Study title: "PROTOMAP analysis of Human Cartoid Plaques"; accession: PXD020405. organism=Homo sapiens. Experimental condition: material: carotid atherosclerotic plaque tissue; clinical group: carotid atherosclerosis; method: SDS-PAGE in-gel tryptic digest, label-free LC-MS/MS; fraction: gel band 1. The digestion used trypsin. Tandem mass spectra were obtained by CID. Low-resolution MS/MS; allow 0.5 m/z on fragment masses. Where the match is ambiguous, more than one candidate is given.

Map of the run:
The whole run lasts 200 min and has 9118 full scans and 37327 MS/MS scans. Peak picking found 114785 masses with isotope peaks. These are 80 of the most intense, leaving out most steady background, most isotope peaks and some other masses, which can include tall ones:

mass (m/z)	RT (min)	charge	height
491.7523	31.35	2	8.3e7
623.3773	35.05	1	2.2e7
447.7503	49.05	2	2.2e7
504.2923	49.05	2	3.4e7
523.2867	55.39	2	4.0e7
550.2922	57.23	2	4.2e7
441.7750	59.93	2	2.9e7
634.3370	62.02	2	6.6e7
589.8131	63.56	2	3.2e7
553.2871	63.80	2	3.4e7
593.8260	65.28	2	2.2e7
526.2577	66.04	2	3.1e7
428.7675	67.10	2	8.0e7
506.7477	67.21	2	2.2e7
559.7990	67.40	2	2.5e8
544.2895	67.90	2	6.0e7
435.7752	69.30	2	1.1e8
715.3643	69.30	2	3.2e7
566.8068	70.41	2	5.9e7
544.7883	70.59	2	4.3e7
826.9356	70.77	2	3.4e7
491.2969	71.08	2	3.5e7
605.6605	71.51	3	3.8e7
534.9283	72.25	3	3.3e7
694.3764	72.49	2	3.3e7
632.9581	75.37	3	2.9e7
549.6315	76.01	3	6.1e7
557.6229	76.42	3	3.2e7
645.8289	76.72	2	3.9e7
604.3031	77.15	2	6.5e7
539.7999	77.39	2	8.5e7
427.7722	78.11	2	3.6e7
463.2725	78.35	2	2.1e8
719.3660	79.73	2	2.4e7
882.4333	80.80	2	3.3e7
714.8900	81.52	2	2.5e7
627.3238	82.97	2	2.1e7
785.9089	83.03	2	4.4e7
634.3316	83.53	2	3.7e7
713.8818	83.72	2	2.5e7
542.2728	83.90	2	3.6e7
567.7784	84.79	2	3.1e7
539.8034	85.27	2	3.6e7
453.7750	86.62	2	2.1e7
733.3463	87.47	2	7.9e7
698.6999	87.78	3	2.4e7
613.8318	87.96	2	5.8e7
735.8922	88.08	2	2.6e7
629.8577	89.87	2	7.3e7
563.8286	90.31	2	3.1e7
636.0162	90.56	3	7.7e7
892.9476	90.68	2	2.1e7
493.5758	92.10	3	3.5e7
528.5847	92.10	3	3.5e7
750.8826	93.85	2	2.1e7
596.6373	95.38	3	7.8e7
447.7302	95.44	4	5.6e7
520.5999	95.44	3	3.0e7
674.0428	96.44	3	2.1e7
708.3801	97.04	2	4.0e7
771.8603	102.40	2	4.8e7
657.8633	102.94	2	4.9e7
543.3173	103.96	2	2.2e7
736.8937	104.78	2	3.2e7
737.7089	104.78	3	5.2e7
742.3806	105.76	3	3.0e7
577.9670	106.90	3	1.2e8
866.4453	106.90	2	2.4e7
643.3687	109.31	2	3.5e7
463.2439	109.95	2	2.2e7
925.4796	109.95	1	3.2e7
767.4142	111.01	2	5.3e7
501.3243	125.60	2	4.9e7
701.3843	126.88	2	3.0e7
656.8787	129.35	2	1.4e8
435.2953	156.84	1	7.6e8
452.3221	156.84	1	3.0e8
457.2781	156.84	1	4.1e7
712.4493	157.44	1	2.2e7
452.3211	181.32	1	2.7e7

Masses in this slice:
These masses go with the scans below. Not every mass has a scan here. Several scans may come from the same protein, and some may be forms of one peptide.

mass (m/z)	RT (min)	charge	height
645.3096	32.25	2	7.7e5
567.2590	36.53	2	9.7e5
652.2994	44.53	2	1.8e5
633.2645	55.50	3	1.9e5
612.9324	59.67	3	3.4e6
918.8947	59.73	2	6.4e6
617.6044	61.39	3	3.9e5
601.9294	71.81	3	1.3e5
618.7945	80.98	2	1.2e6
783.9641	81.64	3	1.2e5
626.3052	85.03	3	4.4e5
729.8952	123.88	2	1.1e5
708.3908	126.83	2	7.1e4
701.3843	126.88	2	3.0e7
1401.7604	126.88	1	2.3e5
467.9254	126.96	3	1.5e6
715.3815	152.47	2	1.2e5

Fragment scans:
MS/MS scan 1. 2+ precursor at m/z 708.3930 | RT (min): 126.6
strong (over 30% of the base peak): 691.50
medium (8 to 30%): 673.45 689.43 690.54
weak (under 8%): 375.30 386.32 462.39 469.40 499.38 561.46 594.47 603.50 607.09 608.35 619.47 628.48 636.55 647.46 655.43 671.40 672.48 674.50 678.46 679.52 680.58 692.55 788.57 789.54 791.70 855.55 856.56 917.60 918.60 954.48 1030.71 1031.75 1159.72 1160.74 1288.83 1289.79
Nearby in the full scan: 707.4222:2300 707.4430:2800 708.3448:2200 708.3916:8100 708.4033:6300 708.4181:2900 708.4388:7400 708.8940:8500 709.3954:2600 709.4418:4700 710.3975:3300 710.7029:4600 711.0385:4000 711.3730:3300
Assignments:
375.30	y3 +SLR
462.39	y4 +S
561.46	y5 +V
788.57	y7 +NL
917.60	y8 +E
1030.71	y9 +L
1159.72	y10 +E
386.32	b3 +LE[Methyl]E
499.38	b4 +L
628.48	b5 +E
855.55	b7 +NL
954.48	b8 +V
789.54	y7 isotope
856.56	b7 isotope
918.60	y8 isotope
1031.75	y9 isotope
1160.74	y10 isotope
Plausible peptides:
- LE[Methyl]ELENLVSSLR [35%]

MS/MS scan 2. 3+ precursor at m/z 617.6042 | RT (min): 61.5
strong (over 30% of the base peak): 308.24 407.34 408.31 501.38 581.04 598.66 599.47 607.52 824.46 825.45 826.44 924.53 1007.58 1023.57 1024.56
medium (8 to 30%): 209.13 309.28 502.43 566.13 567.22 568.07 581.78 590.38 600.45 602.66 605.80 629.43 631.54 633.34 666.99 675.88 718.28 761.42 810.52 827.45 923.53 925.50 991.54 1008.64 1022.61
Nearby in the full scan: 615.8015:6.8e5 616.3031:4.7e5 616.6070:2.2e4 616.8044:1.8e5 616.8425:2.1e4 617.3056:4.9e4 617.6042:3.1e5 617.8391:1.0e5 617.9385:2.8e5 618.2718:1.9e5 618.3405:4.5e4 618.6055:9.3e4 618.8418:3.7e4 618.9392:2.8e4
Assignments:
501.38	y5
629.43	y6 +Q
567.22	y10 2+
631.54	y12 2+ +GA
590.38	b5
718.28	b7 +GA
675.88	b12 2+
810.52	b15 2+ +PAT
602.66	y11 2+ or b11-H2O 2+
666.99	y13 2+ or b12-H2O 2+
502.43	y5 isotope
Plausible peptides:
- EQC[Carbamidomethyl]TAGAGC[Propionamide]C[Carbamidomethyl]LQPATGR [35%]

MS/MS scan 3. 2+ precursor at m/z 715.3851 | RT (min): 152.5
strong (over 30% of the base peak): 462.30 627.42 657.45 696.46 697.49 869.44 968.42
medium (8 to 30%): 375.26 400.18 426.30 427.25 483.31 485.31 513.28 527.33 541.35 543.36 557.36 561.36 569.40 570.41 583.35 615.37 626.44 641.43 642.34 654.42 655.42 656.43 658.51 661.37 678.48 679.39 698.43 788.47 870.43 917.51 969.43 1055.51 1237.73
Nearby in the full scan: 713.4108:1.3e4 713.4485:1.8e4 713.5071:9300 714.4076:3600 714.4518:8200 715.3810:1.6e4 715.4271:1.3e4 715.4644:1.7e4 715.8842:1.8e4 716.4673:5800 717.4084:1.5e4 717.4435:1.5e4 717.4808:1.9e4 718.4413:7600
Assignments:
375.26	y3 +SLR
462.30	y4 +S
561.36	y5 +V
788.47	y7 +NL
917.51	y8 +E
400.18	b3 +[Formyl]-LEE
513.28	b4 +L
642.34	b5 +E
869.44	b7 +NL
968.42	b8 +V
1055.51	b9 +S
543.36	y5-H2O
657.45	y6-NH3
1237.73	b11-H2O
485.31	a4
658.51	y6-NH3 isotope
870.43	b7 isotope
969.43	b8 isotope
Plausible peptides:
- [Formyl]-LEELENLVSSLR [90%]

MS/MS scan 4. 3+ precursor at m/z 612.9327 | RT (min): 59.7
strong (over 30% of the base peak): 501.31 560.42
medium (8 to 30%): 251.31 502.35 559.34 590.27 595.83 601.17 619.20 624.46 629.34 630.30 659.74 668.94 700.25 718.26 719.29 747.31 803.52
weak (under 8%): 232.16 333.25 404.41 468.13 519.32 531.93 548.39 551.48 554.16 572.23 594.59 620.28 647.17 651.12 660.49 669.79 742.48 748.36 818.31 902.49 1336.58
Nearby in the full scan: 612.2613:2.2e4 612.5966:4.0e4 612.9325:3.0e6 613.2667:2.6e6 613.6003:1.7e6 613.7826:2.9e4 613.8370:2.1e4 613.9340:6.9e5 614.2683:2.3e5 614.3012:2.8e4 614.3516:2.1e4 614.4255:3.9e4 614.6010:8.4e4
Assignments:
232.16	y2 +GR
333.25	y3 +T
404.41	y4 +A
501.31	y5 +P
251.31	y5 2+
629.34	y6 +Q
742.48	y7 +L
902.49	y8 +C[Carbamidomethyl]
531.93	y9 2+ +C[Carbamidomethyl]
560.42	y10 2+ +G
624.46	y12 2+ +GA
519.32	b4
590.27	b5 +A
647.17	b6 +G
718.26	b7 +A
468.13	b9 2+ +GC[Carbamidomethyl]
548.39	b10 2+ +C[Carbamidomethyl]
1336.58	b12 +LQ
668.94	b12 2+
803.52	b15 2+ +PAT
551.48	y10-H2O 2+
572.23	b5-H2O
700.25	b7-H2O
619.20	a6
747.31	a8
595.83	y11 2+ or b11-H2O 2+
659.74	y13 2+ or b12-H2O 2+
502.35	y5 isotope
630.30	y6 isotope
719.29	b7 isotope
Plausible peptides:
- EQC[Carbamidomethyl]TAGAGC[Carbamidomethyl]C[Carbamidomethyl]LQPATGR [99%]

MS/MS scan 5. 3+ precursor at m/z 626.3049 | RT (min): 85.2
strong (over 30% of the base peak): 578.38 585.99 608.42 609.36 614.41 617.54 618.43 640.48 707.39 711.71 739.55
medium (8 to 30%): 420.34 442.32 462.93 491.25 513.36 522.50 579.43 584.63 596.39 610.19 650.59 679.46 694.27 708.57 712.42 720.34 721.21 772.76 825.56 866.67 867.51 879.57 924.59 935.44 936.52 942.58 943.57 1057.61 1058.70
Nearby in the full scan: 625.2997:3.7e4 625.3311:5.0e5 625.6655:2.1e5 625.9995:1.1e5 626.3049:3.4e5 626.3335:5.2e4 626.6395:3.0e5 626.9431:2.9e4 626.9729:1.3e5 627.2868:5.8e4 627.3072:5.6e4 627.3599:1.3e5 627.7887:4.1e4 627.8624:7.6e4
Assignments: nothing assigned
Plausible peptides: not identified

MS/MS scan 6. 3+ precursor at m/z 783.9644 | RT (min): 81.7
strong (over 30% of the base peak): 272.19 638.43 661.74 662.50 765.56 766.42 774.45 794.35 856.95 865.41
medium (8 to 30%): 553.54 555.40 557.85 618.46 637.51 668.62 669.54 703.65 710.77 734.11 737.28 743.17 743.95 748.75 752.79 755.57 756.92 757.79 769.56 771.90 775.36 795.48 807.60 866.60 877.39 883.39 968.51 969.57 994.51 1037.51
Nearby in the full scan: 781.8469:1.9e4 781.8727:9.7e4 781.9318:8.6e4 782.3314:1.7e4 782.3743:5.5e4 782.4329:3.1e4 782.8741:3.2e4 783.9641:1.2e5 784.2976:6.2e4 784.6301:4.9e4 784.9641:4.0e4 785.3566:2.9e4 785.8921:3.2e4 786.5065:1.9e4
Assignments:
638.43	y5
737.28	y6 +V
794.35	y7 +G
865.41	y8 +A
618.46	b5
877.39	b7 +C[Carbamidomethyl]V
1037.51	b8 +C[Carbamidomethyl]
743.17	b12 2+
807.60	b14 2+ +AG
856.95	b15 2+ +V
994.51	b17 2+ or y9-H2O
795.48	y7 isotope
866.60	y8 isotope
Plausible peptides:
- C[Propionamide]EEGQC[Carbamidomethyl]VC[Carbamidomethyl]DEGFAGVDC[Carbamidomethyl]SEK [35%]

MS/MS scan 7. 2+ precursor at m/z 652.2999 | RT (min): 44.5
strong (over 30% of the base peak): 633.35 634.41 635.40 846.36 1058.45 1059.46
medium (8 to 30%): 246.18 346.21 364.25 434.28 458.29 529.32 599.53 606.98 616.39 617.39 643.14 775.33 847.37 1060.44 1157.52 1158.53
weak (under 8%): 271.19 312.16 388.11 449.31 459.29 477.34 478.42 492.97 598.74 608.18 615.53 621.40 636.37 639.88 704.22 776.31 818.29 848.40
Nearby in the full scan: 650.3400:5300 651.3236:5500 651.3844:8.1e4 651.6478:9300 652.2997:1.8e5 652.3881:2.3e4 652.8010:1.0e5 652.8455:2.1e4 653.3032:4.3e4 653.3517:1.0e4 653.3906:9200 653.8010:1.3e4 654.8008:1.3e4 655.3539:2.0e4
Assignments:
246.18	y2 +VK
458.29	y4 +PD
529.32	y5 +A
633.35	b5
704.22	b6 +A
775.33	b7 +A
846.36	b8 +A
1058.45	b10 +PD
1157.52	b11 +V
388.11	a3
818.29	a8
643.14	precursor-H2O 2+
459.29	y4 isotope
776.31	b7 isotope
847.37	b8 isotope
1059.46	b10 isotope
1158.53	b11 isotope
Plausible peptides:
- [Formyl]-RAC[Carbamidomethyl]GC[Carbamidomethyl]AAAPDVK [50%]

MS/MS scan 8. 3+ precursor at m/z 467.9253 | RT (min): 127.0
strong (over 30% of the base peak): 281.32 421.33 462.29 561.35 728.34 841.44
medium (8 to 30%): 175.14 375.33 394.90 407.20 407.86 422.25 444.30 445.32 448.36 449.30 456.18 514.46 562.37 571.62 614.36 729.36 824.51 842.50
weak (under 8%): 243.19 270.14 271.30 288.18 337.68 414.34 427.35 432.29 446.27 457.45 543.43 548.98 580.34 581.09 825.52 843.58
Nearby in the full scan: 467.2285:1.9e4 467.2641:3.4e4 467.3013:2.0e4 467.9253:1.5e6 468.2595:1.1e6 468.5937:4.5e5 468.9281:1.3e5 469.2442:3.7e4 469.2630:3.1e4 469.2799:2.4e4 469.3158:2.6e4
Against scan 3, the neutral mass is about 28.00 Da lighter. Recurring here: that scan's y3, y4 and y5. Shifted by that mass: scan 3's b5 to 614.36, b7 to 841.44.
Assignments:
175.14	y1 +R
288.18	y2 +L
375.33	y3 +S
462.29	y4 +S
561.35	y5 +V
281.32	y5 2+
337.68	y6 2+ +L
394.90	y7 2+ +N
580.34	y10 2+ +ELE
243.19	b2 +LE
614.36	b5 +ELE
728.34	b6 +N
841.44	b7 +L
421.33	b7 2+
514.46	b9 2+ +VS
270.14	y2-H2O
444.30	y4-H2O
445.32	y4-NH3
543.43	y5-H2O
548.98	b10-H2O 2+
446.27	y4-NH3 isotope
562.37	y5 isotope
729.36	b6 isotope
842.50	b7 isotope
Plausible peptides:
- LEELENLVSSLR [99%]

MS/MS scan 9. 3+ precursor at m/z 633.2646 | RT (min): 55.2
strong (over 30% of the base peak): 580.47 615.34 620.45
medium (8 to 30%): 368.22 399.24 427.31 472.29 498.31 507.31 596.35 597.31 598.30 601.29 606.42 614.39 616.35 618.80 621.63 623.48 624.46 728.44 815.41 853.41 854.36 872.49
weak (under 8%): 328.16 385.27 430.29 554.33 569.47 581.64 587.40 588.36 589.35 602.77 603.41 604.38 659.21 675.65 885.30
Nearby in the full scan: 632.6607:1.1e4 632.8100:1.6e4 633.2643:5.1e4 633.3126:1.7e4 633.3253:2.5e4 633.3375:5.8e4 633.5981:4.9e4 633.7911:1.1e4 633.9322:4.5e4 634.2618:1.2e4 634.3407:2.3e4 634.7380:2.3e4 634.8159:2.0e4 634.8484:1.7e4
Assignments:
853.41	y7
427.31	y7 2+
507.31	y8 2+ +C[Carbamidomethyl]
620.45	y10 2+ +PE
815.41	y13 2+ +C[Propionamide]SE
872.49	y14 2+ +N
614.39	y15 3+ +P
659.21	b6
885.30	b8 +PE
728.44	y12 2+ or b13-H2O 2+
854.36	y7 isotope
Plausible peptides:
- GPNC[Propionamide]SEPEC[Carbamidomethyl]PGNC[Carbamidomethyl]HLR [40%]

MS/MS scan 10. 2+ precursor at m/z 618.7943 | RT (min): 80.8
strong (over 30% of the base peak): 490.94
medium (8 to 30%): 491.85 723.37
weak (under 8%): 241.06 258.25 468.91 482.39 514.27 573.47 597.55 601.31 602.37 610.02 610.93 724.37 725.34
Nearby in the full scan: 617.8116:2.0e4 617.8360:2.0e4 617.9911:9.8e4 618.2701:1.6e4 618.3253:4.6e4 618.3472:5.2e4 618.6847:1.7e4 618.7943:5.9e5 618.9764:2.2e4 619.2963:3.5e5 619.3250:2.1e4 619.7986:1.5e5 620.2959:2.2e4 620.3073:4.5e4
Assignments:
723.37	y6
490.94	y8 2+ +TR
514.27	b4
610.02	precursor-H2O 2+
724.37	y6 isotope
Plausible peptides:
- [Formyl]-LDTRPFC[Carbamidomethyl]SGR [35%]

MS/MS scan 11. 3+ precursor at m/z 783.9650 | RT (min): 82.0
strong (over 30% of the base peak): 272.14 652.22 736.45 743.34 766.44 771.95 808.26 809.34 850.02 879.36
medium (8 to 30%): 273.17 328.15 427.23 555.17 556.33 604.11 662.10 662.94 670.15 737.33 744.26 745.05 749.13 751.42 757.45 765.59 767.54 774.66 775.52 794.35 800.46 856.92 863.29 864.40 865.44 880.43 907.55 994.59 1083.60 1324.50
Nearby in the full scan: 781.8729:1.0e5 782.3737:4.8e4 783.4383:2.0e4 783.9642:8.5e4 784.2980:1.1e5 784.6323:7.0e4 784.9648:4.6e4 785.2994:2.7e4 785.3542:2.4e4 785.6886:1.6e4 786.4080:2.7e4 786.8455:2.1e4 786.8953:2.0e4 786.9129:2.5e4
Assignments:
652.22	y5
751.42	y6 +V
808.26	y7 +G
879.36	y8 +A
1083.60	y10 +GF
604.11	b5
863.29	b7 +C[Carbamidomethyl]V
1324.50	b11
662.94	b11 2+
736.45	b12 2+ +F
771.95	b13 2+ +A
800.46	b14 2+ +G
850.02	b15 2+ +V
907.55	b16 2+ +D
994.59	b17 2+ +C[Propionamide]
272.14	b2-H2O
809.34	y7 isotope
864.40	b7 isotope
880.43	y8 isotope
Plausible peptides:
- C[Carbamidomethyl]EEGQC[Carbamidomethyl]VC[Carbamidomethyl]DEGFAGVDC[Propionamide]SEK [40%]

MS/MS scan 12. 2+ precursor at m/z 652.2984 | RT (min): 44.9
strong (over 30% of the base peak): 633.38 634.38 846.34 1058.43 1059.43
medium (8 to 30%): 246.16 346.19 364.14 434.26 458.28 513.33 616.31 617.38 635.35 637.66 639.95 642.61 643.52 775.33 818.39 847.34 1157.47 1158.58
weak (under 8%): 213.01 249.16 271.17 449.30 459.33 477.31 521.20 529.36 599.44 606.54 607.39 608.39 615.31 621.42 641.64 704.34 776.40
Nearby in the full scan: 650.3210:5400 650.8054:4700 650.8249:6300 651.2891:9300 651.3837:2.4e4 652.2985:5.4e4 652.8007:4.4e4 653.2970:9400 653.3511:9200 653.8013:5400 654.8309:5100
Assignments:
246.16	y2 +VK
458.28	y4 +PD
529.36	y5 +A
633.38	b5
704.34	b6 +A
775.33	b7 +A
846.34	b8 +A
1058.43	b10 +PD
1157.47	b11 +V
615.31	b5-H2O
616.31	b5-NH3
818.39	a8
643.52	precursor-H2O 2+
459.33	y4 isotope
776.40	b7 isotope
847.34	b8 isotope
1059.43	b10 isotope
1158.58	b11 isotope
Plausible peptides:
- [Formyl]-RAC[Carbamidomethyl]GC[Carbamidomethyl]AAAPDVK [65%]

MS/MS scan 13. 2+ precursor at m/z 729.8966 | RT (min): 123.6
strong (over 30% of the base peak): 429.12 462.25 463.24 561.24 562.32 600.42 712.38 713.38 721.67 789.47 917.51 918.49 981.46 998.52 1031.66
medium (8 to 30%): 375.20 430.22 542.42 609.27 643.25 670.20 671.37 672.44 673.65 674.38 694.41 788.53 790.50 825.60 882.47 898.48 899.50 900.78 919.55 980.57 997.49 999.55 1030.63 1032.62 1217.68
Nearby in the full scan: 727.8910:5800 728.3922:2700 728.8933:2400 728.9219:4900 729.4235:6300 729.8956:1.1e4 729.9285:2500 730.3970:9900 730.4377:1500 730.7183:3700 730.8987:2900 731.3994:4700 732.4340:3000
Assignments:
375.20	y3 +SLR
462.25	y4 +S
561.24	y5 +V
674.38	y6 +L
788.53	y7 +N
917.51	y8 +E
1030.63	y9 +L
609.27	y10 2+ +E[Carbamidomethyl]
429.12	b3 +LEE[Carbamidomethyl]
542.42	b4 +L
898.48	b7 +ENL
997.49	b8 +V
899.50	y8-H2O
980.57	b8-NH3
643.25	a5
721.67	precursor-NH3 2+
Plausible peptides:
- LEE[Carbamidomethyl]LENLVSSLR [45%]
- LE[Carbamidomethyl]ELENLVSSLR [25%]

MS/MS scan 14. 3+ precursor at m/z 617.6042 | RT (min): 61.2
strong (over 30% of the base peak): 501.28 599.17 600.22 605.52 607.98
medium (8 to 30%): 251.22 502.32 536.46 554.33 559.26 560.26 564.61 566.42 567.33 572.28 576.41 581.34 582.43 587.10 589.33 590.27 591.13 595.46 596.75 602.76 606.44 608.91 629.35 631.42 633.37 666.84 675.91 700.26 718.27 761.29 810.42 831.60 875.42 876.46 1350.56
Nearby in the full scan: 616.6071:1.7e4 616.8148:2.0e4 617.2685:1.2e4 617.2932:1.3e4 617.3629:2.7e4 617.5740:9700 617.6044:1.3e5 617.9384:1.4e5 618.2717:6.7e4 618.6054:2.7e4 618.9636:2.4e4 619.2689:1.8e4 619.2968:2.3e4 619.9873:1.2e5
Assignments:
501.28	y5
629.35	y6 +Q
567.33	y10 2+
631.42	y12 2+ +GA
590.27	b5
718.27	b7 +GA
1350.56	b12
675.91	b12 2+
810.42	b15 2+ +PAT
572.28	b5-H2O
700.26	b7-H2O
602.76	y11 2+ or b11-H2O 2+
666.84	y13 2+ or b12-H2O 2+
502.32	y5 isotope
Plausible peptides:
- EQC[Carbamidomethyl]TAGAGC[Carbamidomethyl]C[Propionamide]LQPATGR [35%]

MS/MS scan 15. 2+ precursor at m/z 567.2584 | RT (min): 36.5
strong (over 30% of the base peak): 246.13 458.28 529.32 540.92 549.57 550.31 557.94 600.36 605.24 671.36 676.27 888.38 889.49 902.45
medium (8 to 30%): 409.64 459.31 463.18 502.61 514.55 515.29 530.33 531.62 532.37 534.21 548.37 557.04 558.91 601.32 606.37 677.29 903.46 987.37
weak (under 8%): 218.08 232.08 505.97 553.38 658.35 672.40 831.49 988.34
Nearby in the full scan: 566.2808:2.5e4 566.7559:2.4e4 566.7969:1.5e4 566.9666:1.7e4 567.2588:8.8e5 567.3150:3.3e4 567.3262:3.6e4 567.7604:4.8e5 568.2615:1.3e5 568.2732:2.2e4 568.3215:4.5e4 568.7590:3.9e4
Assignments:
458.28	y4
529.32	y5 +A
600.36	y6 +A
671.36	y7 +A
831.49	y8 +C[Carbamidomethyl]
531.62	y10 2+ +C[Propionamide]G
463.18	b4
534.21	b5 +A
605.24	b6 +A
676.27	b7 +A
987.37	b10 +PDV
658.35	b7-H2O
218.08	a2
246.13	b2 or y2
888.38	y9 or b9
557.94	precursor-H2O 2+
459.31	y4 isotope
530.33	y5 isotope
601.32	y6 isotope
606.37	b6 isotope
672.40	y7 isotope
677.29	b7 isotope
988.34	b10 isotope
Plausible peptides:
- AC[Propionamide]GC[Carbamidomethyl]AAAPDVK [75%]

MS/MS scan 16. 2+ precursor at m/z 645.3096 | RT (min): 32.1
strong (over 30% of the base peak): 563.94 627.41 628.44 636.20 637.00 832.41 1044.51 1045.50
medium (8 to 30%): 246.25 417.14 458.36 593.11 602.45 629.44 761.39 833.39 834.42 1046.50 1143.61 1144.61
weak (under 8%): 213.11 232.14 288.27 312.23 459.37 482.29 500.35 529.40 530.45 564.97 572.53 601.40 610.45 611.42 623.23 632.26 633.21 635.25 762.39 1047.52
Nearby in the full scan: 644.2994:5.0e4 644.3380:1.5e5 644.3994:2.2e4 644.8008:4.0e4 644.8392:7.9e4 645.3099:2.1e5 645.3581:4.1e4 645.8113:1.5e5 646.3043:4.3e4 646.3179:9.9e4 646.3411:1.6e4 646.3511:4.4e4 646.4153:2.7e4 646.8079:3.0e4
Assignments:
246.25	y2 +VK
458.36	y4 +PD
529.40	y5 +A
761.39	b7
832.41	b8 +A
1044.51	b10 +PD
1143.61	b11 +V
572.53	b11 2+
601.40	b5-H2O
636.20	precursor-H2O 2+
762.39	b7 isotope
833.39	b8 isotope
1045.50	b10 isotope
1144.61	b11 isotope
Plausible peptides:
- RAC[Propionamide]GC[Carbamidomethyl]AAAPDVK [35%]

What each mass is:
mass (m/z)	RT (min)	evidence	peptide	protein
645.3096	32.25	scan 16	RAC[Propionamide]GC[Carbamidomethyl]AAAPDVK (only a guess)	TNC, if the peptide is right
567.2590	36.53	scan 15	AC[Propionamide]GC[Carbamidomethyl]AAAPDVK (uncertain)	TNC, if the peptide is right
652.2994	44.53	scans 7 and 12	[Formyl]-RAC[Carbamidomethyl]GC[Carbamidomethyl]AAAPDVK (uncertain)	TNC, if the peptide is right
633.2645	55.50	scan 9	GPNC[Propionamide]SEPEC[Carbamidomethyl]PGNC[Carbamidomethyl]HLR (only a guess)	TNC, if the peptide is right
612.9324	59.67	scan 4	EQC[Carbamidomethyl]TAGAGC[Carbamidomethyl]C[Carbamidomethyl]LQPATGR	TNC
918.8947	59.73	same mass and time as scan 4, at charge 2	EQC[Carbamidomethyl]TAGAGC[Carbamidomethyl]C[Carbamidomethyl]LQPATGR	TNC
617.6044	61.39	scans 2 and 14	EQC[Carbamidomethyl]TAGAGC[Carbamidomethyl]C[Propionamide]LQPATGR (only a guess)	TNC, if the peptide is right
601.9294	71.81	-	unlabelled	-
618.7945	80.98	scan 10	[Formyl]-LDTRPFC[Carbamidomethyl]SGR (only a guess)	TNC, if the peptide is right
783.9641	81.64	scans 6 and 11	C[Carbamidomethyl]EEGQC[Carbamidomethyl]VC[Carbamidomethyl]DEGFAGVDC[Propionamide]SEK (only a guess)	TNC, if the peptide is right
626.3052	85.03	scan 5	unlabelled	-
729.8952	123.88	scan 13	LEE[Carbamidomethyl]LENLVSSLR (only a guess)	TNC, if the peptide is right
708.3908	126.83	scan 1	LE[Methyl]ELENLVSSLR (only a guess)	TNC, if the peptide is right
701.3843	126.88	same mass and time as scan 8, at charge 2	LEELENLVSSLR	TNC
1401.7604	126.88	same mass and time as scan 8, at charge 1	LEELENLVSSLR	TNC
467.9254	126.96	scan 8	LEELENLVSSLR	TNC
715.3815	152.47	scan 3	[Formyl]-LEELENLVSSLR	TNC

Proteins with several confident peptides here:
- Scans 3, 4 and 8: 2 peptides of Tenascin (TNC, P24821). These scans cover residues 126-154 of its 2201 residues. Scans 1, 2, 6, 7, 9, 10, 11, 12, 13, 14, 15 and 16 may belong here too.